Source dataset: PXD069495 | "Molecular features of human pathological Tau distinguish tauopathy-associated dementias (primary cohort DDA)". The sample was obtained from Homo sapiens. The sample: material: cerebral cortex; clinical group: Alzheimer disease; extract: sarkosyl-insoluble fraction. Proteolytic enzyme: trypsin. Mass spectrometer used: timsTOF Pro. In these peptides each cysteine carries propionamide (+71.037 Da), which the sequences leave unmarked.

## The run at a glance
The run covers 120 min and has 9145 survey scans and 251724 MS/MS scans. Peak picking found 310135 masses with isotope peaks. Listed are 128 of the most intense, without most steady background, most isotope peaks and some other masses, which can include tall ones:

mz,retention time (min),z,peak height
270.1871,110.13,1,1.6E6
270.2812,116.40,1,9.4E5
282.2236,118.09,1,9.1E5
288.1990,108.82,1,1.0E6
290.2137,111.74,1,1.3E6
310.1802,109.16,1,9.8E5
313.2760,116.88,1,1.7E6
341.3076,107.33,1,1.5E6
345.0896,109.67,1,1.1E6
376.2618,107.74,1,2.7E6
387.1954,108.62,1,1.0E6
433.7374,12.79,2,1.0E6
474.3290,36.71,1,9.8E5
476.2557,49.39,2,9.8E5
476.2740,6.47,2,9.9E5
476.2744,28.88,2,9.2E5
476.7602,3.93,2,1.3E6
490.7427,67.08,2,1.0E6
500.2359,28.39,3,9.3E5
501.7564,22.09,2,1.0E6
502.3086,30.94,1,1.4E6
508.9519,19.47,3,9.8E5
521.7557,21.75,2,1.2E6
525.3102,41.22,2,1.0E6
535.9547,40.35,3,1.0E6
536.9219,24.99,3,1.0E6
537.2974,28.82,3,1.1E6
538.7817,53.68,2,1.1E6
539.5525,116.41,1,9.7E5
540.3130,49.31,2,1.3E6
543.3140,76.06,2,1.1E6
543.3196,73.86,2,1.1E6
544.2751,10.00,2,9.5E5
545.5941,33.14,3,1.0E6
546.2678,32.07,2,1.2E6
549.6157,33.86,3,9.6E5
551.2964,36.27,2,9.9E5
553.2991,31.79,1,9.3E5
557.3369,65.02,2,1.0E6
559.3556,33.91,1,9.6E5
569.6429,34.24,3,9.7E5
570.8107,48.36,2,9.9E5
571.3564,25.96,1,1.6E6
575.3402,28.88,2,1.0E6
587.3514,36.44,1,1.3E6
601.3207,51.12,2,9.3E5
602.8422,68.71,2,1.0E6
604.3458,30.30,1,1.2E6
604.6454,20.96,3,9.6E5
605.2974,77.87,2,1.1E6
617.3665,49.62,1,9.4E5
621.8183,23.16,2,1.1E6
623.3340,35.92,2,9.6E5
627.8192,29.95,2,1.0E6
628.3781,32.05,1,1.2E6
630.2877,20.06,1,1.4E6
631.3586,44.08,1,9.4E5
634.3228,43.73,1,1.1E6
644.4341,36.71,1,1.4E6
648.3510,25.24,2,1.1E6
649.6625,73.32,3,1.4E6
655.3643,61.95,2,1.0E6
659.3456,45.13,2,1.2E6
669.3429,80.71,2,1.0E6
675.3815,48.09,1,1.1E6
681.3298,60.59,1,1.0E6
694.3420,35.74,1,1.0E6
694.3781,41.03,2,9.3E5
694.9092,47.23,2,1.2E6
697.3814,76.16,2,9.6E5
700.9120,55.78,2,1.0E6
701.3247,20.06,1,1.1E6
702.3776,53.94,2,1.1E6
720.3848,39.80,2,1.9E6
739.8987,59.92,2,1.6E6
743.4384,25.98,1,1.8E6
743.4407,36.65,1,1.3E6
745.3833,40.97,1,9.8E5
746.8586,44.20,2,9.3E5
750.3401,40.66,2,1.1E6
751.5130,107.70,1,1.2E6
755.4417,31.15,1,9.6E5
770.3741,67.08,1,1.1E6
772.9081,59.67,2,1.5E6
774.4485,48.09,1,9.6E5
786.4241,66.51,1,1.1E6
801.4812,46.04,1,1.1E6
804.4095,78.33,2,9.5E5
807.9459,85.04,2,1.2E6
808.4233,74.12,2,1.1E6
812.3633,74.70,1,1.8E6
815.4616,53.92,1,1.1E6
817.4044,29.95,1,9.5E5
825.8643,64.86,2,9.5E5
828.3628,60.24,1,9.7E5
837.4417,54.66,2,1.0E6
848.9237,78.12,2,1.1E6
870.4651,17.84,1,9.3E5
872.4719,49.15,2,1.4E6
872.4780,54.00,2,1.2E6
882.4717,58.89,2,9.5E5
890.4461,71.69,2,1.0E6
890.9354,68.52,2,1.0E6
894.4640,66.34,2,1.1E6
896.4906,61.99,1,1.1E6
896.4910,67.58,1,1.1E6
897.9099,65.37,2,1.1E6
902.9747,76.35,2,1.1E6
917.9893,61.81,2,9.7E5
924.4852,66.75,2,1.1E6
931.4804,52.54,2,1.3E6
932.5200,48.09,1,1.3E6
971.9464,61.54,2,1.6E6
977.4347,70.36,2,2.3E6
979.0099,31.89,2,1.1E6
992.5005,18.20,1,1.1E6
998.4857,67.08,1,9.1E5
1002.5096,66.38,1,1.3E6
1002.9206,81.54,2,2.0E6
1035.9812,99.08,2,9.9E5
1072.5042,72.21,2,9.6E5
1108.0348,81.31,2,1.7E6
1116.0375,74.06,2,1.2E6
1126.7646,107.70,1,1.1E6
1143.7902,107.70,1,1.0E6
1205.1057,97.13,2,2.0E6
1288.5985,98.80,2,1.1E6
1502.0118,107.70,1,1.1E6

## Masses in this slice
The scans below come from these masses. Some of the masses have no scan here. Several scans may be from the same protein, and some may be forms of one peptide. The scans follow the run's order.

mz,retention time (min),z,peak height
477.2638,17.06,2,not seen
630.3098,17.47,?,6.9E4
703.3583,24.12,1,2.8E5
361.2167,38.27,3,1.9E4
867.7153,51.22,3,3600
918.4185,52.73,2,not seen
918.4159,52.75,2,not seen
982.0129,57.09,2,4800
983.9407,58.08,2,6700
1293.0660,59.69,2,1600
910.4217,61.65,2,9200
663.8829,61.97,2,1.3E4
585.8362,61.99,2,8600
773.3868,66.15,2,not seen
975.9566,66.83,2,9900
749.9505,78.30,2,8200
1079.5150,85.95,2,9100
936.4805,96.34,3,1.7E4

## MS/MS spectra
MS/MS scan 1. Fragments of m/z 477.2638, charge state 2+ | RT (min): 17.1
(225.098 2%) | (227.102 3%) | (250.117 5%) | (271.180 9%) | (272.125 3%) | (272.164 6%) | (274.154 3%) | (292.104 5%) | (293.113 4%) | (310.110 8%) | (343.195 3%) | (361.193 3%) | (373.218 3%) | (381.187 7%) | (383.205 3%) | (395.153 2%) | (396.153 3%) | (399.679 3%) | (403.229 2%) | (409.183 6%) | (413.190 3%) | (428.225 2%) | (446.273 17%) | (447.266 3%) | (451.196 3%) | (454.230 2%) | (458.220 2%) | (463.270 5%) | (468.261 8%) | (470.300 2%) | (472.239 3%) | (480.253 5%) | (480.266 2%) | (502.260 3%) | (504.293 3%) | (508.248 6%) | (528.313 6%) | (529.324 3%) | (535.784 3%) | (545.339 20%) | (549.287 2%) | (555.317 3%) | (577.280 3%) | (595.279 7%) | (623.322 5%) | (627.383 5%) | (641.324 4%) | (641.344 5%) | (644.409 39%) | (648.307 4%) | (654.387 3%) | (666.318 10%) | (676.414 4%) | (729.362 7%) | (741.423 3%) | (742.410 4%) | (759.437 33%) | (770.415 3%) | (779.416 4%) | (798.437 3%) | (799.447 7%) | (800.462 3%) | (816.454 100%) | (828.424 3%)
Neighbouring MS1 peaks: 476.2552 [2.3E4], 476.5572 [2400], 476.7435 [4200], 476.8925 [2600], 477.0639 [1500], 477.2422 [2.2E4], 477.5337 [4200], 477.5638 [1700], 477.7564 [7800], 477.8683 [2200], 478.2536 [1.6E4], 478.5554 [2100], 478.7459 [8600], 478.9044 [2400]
Peak assignments:
- 271.180: y2-NH3
- 272.125: internal GDV
- 292.104: b3-H2O
- 310.110: b3
- 381.187: a4
- 409.183: b4
- 446.273: y4
- 468.261: precursor-H2O++
- 480.253: a5
- 508.248: b5
- 528.313: y5-NH3
- 545.339: y5
- 577.280: b6-H2O
- 595.279: b6
- 627.383: y6-NH3
- 644.409: y6
- 648.307: b7-H2O
- 666.318: b7
- 741.423: y7-H2O
- 742.410: y7-NH3
- 759.437: y7
- 779.416: b8
- 798.437: y8-H2O
- 816.454: y8
Proposed peptide: HGDVVSAIR (0.99)

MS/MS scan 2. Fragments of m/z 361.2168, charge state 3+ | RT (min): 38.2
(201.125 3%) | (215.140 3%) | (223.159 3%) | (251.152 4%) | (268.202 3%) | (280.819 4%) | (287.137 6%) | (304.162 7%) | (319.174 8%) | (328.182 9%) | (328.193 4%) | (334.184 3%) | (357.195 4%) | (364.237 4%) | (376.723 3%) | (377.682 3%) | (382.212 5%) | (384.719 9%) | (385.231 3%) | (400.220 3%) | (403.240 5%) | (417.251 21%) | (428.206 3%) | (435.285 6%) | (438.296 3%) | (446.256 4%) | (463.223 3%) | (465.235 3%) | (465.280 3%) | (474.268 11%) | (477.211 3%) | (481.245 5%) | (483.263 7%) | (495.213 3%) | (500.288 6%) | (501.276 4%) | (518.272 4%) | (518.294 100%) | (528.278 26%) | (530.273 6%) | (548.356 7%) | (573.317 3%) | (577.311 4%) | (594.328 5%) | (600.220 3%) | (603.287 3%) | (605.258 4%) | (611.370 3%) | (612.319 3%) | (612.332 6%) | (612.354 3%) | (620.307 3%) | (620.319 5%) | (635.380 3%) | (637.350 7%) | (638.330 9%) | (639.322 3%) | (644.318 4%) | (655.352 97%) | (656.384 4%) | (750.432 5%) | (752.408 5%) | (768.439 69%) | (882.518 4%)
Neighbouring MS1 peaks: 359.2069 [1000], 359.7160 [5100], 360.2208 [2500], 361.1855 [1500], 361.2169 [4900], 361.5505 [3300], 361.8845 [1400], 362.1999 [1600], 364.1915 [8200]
Peak assignments:
- 201.125: b2
- 215.140: internal TL
- 251.152: internal LH
- 287.137: y2-NH3
- 304.162: y2
- 319.174: y5-H2O++
- 328.182: y5++
- 328.193: y8+++
- 364.237: internal LLH
- 384.719: y6++
- 400.220: y3-NH3
- 417.251: y3
- 481.245: internal HTLE
- 500.288: y4-H2O
- 501.276: y4-NH3
- 518.294: y4
- 637.350: y5-H2O
- 638.330: y5-NH3
- 655.352: y5
- 750.432: y6-H2O
- 768.439: y6
Proposed peptide: VTLLHTLER (0.99)

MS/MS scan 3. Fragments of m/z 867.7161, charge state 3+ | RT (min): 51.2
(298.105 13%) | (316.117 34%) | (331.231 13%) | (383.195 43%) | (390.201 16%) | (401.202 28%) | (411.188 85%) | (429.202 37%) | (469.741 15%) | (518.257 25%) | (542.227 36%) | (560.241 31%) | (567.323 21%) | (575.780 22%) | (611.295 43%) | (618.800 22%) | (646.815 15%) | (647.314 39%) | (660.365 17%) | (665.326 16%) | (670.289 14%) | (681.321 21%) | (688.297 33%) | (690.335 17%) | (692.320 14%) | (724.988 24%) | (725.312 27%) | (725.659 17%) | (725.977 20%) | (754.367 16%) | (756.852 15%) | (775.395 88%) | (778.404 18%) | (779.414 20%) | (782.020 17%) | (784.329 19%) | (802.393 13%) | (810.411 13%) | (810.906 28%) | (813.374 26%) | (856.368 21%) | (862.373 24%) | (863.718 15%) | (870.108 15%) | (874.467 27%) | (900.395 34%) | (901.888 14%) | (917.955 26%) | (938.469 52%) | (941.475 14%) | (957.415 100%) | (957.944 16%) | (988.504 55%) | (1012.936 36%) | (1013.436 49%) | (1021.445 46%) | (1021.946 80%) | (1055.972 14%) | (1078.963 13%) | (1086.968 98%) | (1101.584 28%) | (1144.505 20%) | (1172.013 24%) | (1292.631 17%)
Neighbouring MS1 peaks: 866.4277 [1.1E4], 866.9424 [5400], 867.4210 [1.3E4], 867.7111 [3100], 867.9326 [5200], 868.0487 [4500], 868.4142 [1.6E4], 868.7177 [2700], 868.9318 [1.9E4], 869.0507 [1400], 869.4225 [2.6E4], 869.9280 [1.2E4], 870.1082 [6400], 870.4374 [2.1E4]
Peak assignments:
- 298.105: b3-H2O
- 316.117: b3
- 390.201: y3
- 401.202: a4
- 411.188: b4-H2O
- 429.202: b4
- 518.257: y4
- 542.227: b5-H2O
- 560.241: b5
- 618.800: y10++
- 647.314: y5-H2O
- 665.326: y5
- 670.289: b6-H2O
- 688.297: b6
- 692.320: y11++
- 778.404: y6
- 784.329: b7-H2O
- 813.374: y13++
- 900.395: y14++
- 941.475: y7
- 957.415: y15++
- 1012.936: y16-NH3++
- 1013.436: y16-NH3++ iso1
- 1021.445: y16++
- 1021.946: y16++ iso1
- 1086.968: y17++
- 1172.013: y19++
Proposed peptide: EEGLMQNCNQM(ox)HASYLFQQDK (0.99)

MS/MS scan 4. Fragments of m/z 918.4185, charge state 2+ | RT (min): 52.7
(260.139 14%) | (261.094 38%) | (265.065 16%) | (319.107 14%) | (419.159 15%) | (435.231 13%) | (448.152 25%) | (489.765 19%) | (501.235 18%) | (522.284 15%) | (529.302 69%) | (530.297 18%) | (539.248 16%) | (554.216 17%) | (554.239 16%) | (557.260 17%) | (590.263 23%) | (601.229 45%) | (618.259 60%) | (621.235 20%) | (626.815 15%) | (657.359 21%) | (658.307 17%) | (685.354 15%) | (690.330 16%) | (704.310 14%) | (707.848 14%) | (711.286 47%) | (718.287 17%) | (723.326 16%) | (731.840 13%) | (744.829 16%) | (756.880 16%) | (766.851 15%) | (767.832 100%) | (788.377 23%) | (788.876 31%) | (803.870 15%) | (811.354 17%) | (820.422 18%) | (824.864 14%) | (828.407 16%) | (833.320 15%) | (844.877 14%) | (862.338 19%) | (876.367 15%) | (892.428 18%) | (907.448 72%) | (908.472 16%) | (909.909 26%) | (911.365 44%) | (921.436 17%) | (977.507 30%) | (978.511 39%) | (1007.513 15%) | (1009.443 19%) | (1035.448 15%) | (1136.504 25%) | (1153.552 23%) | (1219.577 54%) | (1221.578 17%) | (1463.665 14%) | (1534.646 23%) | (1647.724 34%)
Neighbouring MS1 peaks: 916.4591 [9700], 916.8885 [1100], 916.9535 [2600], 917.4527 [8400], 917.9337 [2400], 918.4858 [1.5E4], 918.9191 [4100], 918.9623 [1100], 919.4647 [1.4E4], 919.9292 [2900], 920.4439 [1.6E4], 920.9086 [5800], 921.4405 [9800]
Peak assignments:
- 261.094: b2
- 529.302: y5
- 657.359: y6
- 788.377: y14++
- 788.876: y14++ iso1
- 820.422: y7
- 907.448: y8
- 909.909: precursor-NH3++
- 911.365: b8-H2O
- 1153.552: y10
Proposed peptide: MEYGTTM(ox)VSYQPLGDK (0.85)

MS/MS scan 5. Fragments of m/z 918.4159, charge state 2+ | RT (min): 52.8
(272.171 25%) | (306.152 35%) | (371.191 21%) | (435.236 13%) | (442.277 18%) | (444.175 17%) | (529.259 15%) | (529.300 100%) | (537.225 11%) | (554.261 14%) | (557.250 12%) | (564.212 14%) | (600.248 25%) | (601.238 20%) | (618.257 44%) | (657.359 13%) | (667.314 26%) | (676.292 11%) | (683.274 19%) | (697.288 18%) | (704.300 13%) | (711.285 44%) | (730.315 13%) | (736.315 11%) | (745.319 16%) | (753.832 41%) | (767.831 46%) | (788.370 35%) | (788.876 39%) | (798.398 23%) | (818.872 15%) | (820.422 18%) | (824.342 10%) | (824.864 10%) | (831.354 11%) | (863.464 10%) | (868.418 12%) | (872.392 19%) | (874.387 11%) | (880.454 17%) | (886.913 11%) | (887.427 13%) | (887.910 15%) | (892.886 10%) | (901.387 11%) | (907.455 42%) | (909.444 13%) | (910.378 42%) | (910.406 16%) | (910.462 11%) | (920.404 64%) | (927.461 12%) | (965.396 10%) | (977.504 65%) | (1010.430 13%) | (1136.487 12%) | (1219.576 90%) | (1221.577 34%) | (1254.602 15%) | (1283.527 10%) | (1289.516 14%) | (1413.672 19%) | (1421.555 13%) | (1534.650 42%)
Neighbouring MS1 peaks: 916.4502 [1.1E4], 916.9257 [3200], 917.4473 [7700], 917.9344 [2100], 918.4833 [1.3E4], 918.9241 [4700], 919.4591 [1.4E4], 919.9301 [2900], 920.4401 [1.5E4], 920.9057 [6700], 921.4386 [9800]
Same precursor as scan 4 and at about the same time. The peaks in common include that scan's y5, y6, y7, y8 and y14++.
Peak assignments:
- 529.300: y5
- 564.212: b5-H2O
- 657.359: y6
- 683.274: b6
- 788.370: y14++
- 788.876: y14++ iso1
- 820.422: y7
- 907.455: y8
- 1254.602: y11
- 1289.516: b11-H2O
Proposed peptide: MEYGTTM(ox)VSYQPLGDK (0.90)

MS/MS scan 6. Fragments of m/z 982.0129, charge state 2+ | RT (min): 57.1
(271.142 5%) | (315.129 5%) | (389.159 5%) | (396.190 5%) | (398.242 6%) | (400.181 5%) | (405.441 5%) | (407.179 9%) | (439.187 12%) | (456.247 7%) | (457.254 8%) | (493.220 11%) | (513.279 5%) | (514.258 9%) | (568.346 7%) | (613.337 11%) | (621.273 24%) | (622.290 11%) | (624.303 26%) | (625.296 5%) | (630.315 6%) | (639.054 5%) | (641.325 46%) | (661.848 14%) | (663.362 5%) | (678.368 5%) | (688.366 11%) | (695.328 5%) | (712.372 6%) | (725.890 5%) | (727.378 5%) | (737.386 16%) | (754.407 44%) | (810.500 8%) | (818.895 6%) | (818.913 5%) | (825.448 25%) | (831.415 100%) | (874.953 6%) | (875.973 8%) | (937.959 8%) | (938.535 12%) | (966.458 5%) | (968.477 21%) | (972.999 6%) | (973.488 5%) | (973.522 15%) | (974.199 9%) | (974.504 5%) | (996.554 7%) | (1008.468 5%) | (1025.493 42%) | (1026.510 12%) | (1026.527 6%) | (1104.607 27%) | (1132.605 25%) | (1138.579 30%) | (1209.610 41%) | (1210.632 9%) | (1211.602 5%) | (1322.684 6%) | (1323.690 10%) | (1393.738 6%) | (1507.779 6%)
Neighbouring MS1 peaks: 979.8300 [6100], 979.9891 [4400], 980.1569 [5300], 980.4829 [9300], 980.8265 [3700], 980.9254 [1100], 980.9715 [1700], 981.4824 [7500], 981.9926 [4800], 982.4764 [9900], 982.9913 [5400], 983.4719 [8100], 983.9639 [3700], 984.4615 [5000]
Peak assignments:
- 315.129: internal EGGA
- 389.159: y3-NH3
- 456.247: b4
- 493.220: y4
- 621.273: y6
- 624.303: b7-NH3
- 641.325: b7
- 661.848: y13++
- 663.362: b14-NH3++
- 688.366: y14-H2O++
- 725.890: y15++
- 737.386: b8-NH3
- 754.407: b8
- 818.913: y17++
- 825.448: b9
- 831.415: y8
- 938.535: b10
- 968.477: y9
- 972.999: precursor-H2O++
- 973.488: precursor-NH3++
- 1008.468: y10-NH3
- 1025.493: y10
- 1132.605: b12
- 1138.579: y11
- 1209.610: y12
- 1322.684: y13
- 1323.690: y13 iso1
- 1393.738: y14
- 1507.779: y16
Proposed peptide: VNIEGGAIALGHPLGASGCR (0.99)

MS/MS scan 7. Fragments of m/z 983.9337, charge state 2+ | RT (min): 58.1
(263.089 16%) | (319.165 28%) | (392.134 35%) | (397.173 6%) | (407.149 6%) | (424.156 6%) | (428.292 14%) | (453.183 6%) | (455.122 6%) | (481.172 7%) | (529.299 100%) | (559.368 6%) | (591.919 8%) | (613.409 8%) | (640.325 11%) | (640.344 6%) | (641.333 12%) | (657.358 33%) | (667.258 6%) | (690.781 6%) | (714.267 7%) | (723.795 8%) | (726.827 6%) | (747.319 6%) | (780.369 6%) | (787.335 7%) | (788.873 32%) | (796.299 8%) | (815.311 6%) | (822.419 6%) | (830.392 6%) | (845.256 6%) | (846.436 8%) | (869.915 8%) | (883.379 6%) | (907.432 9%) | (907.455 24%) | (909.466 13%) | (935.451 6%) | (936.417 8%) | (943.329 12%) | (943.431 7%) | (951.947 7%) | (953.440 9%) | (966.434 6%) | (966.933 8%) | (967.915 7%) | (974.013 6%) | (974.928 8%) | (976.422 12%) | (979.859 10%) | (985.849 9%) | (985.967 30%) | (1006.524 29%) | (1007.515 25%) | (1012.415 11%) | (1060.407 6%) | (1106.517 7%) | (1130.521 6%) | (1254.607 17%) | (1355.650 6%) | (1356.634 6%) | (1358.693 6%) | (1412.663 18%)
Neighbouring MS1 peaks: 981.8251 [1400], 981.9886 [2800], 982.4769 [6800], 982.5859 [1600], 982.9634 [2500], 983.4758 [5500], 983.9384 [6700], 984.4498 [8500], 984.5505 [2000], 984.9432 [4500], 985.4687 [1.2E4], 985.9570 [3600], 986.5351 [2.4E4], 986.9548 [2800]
Compared with scan 4, the neutral mass is about 131.03 Da heavier. Shared peaks include that scan's y5, y6 and y8. Shifted by that mass: scan 4's b2 to 392.134 (b3 here).
Peak assignments:
- 263.089: b2
- 319.165: y3
- 392.134: b3
- 424.156: internal MEY
- 529.299: y5
- 657.358: y6
- 796.299: b7-H2O
- 907.455: y8
- 974.928: precursor-H2O++
- 1006.524: y9
- 1254.607: y11
- 1355.650: y12
Proposed peptide: MMEYGTTM(ox)VSYQPLGDK (0.99)

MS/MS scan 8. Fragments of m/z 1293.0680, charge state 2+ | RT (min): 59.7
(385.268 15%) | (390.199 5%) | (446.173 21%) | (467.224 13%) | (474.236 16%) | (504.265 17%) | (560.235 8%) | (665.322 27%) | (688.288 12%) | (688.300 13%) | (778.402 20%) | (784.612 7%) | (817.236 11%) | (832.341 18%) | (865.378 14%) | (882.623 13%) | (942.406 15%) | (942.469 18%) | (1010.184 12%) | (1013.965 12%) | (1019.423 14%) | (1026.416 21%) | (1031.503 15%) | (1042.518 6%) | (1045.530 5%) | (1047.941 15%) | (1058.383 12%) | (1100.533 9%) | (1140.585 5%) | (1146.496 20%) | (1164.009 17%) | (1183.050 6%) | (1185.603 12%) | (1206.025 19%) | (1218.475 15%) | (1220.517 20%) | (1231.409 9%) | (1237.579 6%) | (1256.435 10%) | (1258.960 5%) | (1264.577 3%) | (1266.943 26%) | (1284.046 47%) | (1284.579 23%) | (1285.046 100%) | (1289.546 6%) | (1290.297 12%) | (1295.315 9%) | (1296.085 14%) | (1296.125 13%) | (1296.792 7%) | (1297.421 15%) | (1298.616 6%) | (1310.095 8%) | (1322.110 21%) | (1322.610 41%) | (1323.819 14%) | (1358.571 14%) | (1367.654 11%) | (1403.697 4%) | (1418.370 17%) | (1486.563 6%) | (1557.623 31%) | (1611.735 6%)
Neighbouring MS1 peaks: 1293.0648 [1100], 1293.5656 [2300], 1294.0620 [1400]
Compared with scan 3, the neutral mass is about 16.01 Da lighter. Recurring here: scan 3's b5, b6, y3, y5 and y6. Shifted by that mass, divided by the ion's charge: that scan's y19++ to 1164.009.
Peak assignments:
- 390.199: y3
- 560.235: b5
- 665.322: y5
- 688.300: b6
- 778.402: y6
- 1164.009: y19++
- 1218.475: b10
- 1284.046: precursor-H2O++
- 1367.654: y11
- 1486.563: b12
- 1557.623: b13
Proposed peptide: EEGLMQNCNQMHASYLFQQDK (0.90)

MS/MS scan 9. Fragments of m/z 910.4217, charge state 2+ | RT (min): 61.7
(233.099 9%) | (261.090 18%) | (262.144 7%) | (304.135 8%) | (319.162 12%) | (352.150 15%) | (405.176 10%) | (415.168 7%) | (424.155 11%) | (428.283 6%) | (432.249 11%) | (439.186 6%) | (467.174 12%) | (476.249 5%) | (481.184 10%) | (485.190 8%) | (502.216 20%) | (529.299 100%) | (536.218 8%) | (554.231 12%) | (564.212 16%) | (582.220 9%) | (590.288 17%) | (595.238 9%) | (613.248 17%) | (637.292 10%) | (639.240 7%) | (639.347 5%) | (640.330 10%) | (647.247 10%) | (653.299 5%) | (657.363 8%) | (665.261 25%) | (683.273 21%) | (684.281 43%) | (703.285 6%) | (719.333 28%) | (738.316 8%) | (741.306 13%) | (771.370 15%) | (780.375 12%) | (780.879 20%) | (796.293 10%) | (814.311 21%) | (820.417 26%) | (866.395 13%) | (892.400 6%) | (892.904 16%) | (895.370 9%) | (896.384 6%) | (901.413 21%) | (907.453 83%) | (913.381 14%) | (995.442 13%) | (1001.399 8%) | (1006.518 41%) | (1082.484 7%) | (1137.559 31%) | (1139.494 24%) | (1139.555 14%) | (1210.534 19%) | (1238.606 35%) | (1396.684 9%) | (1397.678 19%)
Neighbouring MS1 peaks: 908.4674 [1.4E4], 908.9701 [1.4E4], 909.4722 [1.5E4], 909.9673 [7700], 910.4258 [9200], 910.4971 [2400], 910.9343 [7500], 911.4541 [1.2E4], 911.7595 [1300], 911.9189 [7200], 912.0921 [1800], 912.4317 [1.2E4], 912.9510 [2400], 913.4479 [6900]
Against scan 5, this peptide measures about 15.99 Da lighter. Recurring here: that scan's b6, y5, y6, y7 and y8. Moved by the same mass, divided by the ion's charge: scan 5's y11 to 1238.606, y14++ to 780.375.
Peak assignments:
- 233.099: a2
- 261.090: b2
- 262.144: y2
- 319.162: y3
- 424.155: b3
- 432.249: y4
- 481.184: b4
- 529.299: y5
- 554.231: a5
- 564.212: b5-H2O
- 582.220: b5
- 639.347: y6-H2O
- 640.330: y6-NH3
- 657.363: y6
- 665.261: b6-H2O
- 683.273: b6
- 771.370: y14-H2O++
- 780.375: y14++
- 780.879: y14++ iso1
- 796.293: b7-H2O
- 814.311: b7
- 820.417: y7
- 895.370: b8-H2O
- 901.413: precursor-H2O++
- 907.453: y8
- 913.381: b8
- 1006.518: y9
- 1137.559: y10
- 1238.606: y11
- 1396.684: y13
Proposed peptide: MEYGTTMVSYQPLGDK (0.99)

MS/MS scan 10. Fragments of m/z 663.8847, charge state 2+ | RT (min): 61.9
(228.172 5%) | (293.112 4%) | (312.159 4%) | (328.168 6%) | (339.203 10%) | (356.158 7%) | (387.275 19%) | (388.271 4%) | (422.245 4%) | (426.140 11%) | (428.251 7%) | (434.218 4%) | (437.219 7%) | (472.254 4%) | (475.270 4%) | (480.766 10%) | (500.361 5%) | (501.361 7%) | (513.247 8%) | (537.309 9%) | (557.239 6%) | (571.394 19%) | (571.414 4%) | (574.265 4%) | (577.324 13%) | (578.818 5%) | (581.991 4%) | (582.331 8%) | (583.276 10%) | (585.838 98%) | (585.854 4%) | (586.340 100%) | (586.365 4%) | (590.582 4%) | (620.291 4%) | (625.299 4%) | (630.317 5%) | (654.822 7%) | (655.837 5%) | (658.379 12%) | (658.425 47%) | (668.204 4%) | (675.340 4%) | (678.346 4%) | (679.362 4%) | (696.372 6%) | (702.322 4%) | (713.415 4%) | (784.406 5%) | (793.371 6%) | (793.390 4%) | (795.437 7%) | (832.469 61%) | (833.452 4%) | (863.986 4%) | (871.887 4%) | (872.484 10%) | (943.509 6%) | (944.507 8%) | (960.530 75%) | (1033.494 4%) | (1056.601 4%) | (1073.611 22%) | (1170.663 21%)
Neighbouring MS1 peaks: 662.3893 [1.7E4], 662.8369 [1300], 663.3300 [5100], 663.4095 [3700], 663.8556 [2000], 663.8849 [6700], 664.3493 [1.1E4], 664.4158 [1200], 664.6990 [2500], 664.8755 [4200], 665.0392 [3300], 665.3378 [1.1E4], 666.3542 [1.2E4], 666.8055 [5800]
Peak assignments:
- 339.203: internal PLQ
- 387.275: y3
- 472.254: y8-NH3++
- 480.766: y8++
- 500.361: y4
- 513.247: internal PLQC
- 537.309: y9++
- 571.394: y5
- 577.324: y10-NH3++
- 585.838: y10++
- 586.340: y10++ iso1
- 658.425: y6
- 832.469: y7
- 943.509: y8-NH3
- 960.530: y8
- 1056.601: y9-NH3
- 1073.611: y9
- 1170.663: y10
Proposed peptide: GVPLQCSALLVR (0.99)

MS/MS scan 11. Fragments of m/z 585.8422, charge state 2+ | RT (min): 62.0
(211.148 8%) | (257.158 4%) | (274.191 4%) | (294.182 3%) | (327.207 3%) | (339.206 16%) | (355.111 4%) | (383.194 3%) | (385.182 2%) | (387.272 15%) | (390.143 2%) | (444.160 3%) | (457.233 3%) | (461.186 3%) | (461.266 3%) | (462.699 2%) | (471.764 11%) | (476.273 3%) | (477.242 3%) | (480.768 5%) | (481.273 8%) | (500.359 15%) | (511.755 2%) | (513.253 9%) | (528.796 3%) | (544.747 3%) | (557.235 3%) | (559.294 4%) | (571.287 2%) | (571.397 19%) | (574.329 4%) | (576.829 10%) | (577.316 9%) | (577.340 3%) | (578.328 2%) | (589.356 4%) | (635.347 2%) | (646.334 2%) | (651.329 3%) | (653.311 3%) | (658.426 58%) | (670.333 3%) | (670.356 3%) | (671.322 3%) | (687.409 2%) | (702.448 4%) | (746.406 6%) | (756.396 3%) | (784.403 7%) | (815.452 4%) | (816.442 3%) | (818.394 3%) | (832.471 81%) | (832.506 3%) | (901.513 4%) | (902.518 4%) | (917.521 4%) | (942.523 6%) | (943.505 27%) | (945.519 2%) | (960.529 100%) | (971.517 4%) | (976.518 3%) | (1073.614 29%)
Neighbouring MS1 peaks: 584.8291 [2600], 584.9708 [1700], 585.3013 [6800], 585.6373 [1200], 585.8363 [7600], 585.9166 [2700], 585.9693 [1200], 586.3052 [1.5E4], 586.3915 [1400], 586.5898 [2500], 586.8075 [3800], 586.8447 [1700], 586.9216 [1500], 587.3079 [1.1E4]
Against scan 10, this peptide measures about 156.08 Da lighter. The two peak together, so the shorter may have broken off the longer in the ion source. Shared peaks include that scan's y3, y4, y5, y6, y7, y8, y8++ and y9.
Peak assignments:
- 211.148: b2
- 257.158: y2-NH3
- 274.191: y2
- 339.206: b3
- 387.272: y3
- 390.143: internal QCS
- 461.186: internal QCSA
- 471.764: y8-H2O++
- 480.768: y8++
- 500.359: y4
- 513.253: b4
- 528.796: y9-NH3++
- 571.397: y5
- 576.829: precursor-H2O++
- 577.316: precursor-NH3++
- 653.311: b6-H2O
- 658.426: y6
- 671.322: b6
- 784.403: b7
- 815.452: y7-NH3
- 832.471: y7
- 942.523: y8-H2O
- 943.505: y8-NH3
- 960.529: y8
- 1073.614: y9
Proposed peptide: PLQCSALLVR (0.99)

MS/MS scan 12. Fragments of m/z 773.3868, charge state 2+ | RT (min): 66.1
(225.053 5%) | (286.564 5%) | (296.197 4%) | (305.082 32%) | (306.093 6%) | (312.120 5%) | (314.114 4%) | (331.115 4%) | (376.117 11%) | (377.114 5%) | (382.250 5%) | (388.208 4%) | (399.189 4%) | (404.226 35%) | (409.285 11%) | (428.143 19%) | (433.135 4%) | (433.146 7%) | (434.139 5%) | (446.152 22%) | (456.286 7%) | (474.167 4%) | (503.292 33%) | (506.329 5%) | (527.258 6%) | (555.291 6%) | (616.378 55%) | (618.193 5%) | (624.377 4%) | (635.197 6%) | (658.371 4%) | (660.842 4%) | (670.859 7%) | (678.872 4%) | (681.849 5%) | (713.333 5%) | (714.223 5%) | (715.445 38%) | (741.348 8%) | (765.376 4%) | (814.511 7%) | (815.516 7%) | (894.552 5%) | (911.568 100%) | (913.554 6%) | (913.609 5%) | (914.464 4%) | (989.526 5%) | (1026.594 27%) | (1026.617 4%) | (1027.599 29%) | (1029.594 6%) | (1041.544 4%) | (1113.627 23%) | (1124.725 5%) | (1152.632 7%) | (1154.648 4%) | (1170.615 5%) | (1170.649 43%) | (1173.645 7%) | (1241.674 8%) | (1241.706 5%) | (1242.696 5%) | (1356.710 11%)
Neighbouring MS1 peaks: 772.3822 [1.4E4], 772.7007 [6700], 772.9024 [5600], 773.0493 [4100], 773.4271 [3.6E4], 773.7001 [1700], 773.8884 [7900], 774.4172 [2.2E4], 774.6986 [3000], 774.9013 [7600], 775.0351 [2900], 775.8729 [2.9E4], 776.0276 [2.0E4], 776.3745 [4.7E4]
Peak assignments:
- 296.197: internal PVV
- 399.189: internal SDPV
- 404.226: y4
- 433.146: b4
- 456.286: y9++
- 503.292: y5
- 616.378: y6
- 715.445: y7
- 814.511: y8
- 815.516: y8 iso1
- 894.552: y9-NH3
- 911.568: y9
- 1026.594: y10
- 1027.599: y10 iso1
- 1113.627: y11
- 1152.632: y12-H2O
- 1170.649: y12
- 1241.674: y13
Proposed peptide: (carb)-M(ox)NAGSDPVVIVSAAR (0.85)

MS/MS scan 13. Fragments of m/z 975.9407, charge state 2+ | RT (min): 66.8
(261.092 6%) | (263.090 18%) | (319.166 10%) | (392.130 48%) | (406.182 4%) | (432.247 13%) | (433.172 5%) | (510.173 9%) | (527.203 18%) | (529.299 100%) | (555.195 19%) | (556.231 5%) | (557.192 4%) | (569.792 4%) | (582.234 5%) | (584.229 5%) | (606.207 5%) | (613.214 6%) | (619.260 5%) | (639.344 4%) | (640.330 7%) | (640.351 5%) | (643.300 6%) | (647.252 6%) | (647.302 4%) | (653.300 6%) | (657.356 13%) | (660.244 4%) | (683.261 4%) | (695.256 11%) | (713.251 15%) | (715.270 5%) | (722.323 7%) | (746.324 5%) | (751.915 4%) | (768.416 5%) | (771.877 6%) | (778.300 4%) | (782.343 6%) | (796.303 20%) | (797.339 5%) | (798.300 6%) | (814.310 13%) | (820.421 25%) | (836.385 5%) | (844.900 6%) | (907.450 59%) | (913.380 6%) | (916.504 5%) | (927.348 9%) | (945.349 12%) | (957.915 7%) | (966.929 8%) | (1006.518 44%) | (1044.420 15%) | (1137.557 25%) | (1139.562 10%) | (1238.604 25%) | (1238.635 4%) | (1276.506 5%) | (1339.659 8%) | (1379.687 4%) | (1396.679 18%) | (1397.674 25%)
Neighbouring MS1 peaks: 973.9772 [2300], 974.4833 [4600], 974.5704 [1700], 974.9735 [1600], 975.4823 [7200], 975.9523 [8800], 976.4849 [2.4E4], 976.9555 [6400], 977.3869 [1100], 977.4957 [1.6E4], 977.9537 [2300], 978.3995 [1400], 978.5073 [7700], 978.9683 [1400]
Relative to scan 7, the neutral mass is about 15.99 Da lighter. Shared peaks include that scan's b2, b3, y3, y5, y6, y8 and y9. Moved by the same mass: scan 7's y11 to 1238.604, y12 to 1339.659.
Peak assignments:
- 261.092: internal ME
- 263.090: b2
- 319.166: y3
- 392.130: b3
- 432.247: y4
- 527.203: a4
- 529.299: y5
- 555.195: b4
- 639.344: y6-H2O
- 640.330: y6-NH3
- 657.356: y6
- 695.256: b6-H2O
- 796.303: b7-H2O
- 814.310: b7
- 820.421: y7
- 836.385: y15-NH3++
- 844.900: y15++
- 907.450: y8
- 927.348: b8-H2O
- 945.349: b8
- 966.929: precursor-H2O++
- 1006.518: y9
- 1044.420: b9
- 1137.557: y10
- 1238.604: y11
- 1276.506: b11-H2O
- 1339.659: y12
- 1396.679: y13
- 1397.674: y13 iso1
Proposed peptide: MMEYGTTMVSYQPLGDK (0.99)

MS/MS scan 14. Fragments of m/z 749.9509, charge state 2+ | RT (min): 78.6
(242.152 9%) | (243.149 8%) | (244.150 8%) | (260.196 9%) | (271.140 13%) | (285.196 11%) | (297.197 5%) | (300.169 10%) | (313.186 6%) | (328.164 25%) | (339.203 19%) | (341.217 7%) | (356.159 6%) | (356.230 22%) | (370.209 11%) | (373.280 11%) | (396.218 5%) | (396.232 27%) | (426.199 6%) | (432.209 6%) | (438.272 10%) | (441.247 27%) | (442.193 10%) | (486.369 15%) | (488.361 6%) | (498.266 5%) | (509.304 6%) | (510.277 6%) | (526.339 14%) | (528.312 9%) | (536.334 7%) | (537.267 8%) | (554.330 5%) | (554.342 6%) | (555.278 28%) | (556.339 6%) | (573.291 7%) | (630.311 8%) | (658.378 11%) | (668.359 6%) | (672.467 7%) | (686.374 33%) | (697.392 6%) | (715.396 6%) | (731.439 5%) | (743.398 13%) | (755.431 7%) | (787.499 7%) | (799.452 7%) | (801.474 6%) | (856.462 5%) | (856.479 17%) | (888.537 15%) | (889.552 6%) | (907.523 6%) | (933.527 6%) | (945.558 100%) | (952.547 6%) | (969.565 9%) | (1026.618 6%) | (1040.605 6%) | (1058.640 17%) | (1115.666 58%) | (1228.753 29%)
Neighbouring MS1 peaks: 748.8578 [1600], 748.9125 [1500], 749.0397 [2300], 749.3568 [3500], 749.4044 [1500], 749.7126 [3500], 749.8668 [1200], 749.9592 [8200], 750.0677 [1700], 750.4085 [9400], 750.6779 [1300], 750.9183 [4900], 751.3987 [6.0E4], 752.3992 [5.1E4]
Peak assignments:
- 242.152: internal ALG
- 260.196: y2
- 271.140: b4
- 313.186: internal AALG
- 341.217: internal LGIG
- 373.280: y3
- 441.247: b6
- 486.369: y4
- 526.339: a7
- 554.330: b7
- 672.467: y6
- 787.499: y7
- 888.537: y8
- 945.558: y9
- 1058.640: y10
- 1115.666: y11
- 1228.753: y12
Proposed peptide: GAAALGIGTDSVILIK (0.99)

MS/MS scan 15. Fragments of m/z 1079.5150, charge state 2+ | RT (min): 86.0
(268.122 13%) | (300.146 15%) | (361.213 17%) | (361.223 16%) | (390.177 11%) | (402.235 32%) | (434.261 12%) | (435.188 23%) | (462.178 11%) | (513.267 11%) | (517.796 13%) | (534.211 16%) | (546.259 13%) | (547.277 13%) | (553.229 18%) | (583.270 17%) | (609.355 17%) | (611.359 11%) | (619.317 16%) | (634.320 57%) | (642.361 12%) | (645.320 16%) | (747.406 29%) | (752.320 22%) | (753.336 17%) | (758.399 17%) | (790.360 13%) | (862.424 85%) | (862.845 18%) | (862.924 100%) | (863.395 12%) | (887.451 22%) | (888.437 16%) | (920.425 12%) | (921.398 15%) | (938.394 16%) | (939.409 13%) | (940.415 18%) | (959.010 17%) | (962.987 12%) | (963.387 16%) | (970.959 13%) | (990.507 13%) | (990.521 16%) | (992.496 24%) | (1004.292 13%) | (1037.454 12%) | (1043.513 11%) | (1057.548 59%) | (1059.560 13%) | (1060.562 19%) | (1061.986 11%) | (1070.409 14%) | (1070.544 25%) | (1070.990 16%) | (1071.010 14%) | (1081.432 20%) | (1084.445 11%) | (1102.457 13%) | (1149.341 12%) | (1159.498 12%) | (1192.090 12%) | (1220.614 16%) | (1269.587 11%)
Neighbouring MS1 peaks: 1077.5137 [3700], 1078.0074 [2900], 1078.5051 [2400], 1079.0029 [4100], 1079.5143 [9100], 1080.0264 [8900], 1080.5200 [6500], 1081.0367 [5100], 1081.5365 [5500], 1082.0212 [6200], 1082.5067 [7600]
Peak assignments:
- 402.235: y4
- 435.188: b4
- 513.267: y5-NH3
- 645.320: y6
- 752.320: b7
- 758.399: y7
- 862.424: y15++
- 862.924: y15++ iso1
- 887.451: y8
- 938.394: b8
- 1057.548: y10
- 1070.990: precursor-NH3++
- 1220.614: y11
Proposed peptide: TDFAPGYWYGIELDQPTGK (0.90)

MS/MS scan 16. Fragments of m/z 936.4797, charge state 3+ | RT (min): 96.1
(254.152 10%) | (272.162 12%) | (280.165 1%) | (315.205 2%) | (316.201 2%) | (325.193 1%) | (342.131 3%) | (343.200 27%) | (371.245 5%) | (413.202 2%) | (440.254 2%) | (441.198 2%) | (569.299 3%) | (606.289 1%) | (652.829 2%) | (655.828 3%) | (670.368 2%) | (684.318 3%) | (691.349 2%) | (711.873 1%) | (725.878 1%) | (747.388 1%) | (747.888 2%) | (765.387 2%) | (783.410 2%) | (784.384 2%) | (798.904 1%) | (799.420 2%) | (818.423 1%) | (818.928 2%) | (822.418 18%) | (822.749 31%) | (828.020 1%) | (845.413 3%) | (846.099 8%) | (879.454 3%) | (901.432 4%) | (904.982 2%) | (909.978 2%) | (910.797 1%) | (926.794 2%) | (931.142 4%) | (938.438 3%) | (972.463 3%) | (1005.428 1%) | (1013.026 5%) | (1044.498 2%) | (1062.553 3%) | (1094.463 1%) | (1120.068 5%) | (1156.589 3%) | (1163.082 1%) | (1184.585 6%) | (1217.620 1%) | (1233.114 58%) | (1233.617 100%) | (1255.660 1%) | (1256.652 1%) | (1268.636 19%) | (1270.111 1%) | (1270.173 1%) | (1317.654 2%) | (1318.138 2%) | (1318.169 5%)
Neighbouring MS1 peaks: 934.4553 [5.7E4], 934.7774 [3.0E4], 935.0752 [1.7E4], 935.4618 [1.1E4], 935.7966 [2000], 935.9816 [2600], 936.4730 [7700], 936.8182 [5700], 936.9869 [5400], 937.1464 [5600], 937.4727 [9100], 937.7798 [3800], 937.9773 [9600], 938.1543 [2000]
Peak assignments:
- 254.152: b3-H2O
- 272.162: b3
- 315.205: a4
- 325.193: b4-H2O
- 342.131: internal PED
- 343.200: b4
- 371.245: y3
- 440.254: b5
- 441.198: internal PEDV
- 569.299: b6
- 670.368: y6
- 684.318: b7
- 765.387: b8-H2O
- 798.904: y15++
- 901.432: y8
- 904.982: y17++
- 972.463: y9
- 1013.026: y19++
- 1062.553: y20++
- 1120.068: y21++
- 1156.589: y11
- 1184.585: y22++
- 1233.114: y23++
- 1233.617: y23++ iso1
- 1255.660: y12
- 1268.636: y24++
- 1318.169: y25++
Proposed peptide: ATVAPEDVSEVIFGHVLAAGCGQNPVR (0.99)

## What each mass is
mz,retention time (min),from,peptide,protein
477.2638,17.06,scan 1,HGDVVSAIR,NHERF1
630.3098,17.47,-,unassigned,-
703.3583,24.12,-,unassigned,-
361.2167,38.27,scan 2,VTLLHTLER,ACAT2
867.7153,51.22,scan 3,EEGLMQNCNQM(ox)HASYLFQQDK,GAD2
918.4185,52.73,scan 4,MEYGTTM(ox)VSYQPLGDK,GAD2
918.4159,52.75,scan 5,MEYGTTM(ox)VSYQPLGDK,GAD2
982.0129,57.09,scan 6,VNIEGGAIALGHPLGASGCR,ACAT2
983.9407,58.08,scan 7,MMEYGTTM(ox)VSYQPLGDK,GAD2
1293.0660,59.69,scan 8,EEGLMQNCNQMHASYLFQQDK,GAD2
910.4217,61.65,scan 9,MEYGTTMVSYQPLGDK,GAD2
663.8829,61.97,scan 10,GVPLQCSALLVR,GAD2
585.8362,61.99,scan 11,PLQCSALLVR,GAD2
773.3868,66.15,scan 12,(carb)-M(ox)NAGSDPVVIVSAAR,ACAT2
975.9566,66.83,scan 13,MMEYGTTMVSYQPLGDK,GAD2
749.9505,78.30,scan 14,GAAALGIGTDSVILIK,GAD2
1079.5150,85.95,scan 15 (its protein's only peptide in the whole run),TDFAPGYWYGIELDQPTGK,CLIP3 (rests on one peptide)
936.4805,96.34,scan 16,ATVAPEDVSEVIFGHVLAAGCGQNPVR,ACAT2

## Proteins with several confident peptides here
- Scans 2, 6, 12 and 16: 4 peptides of Acetyl-CoA acetyltransferase, cytosolic (ACAT2, Q9BWD1). These scans cover residues 1-15, 45-71, 342-361 and 364-372 of its 397 residues.
- Scans 3, 4, 5, 7, 8, 9, 10, 11, 13 and 14: 6 peptides of Glutamate decarboxylase 2 (GAD2, Q05329). These scans cover residues 288-303, 399-431 and 537-553 of its 585 residues.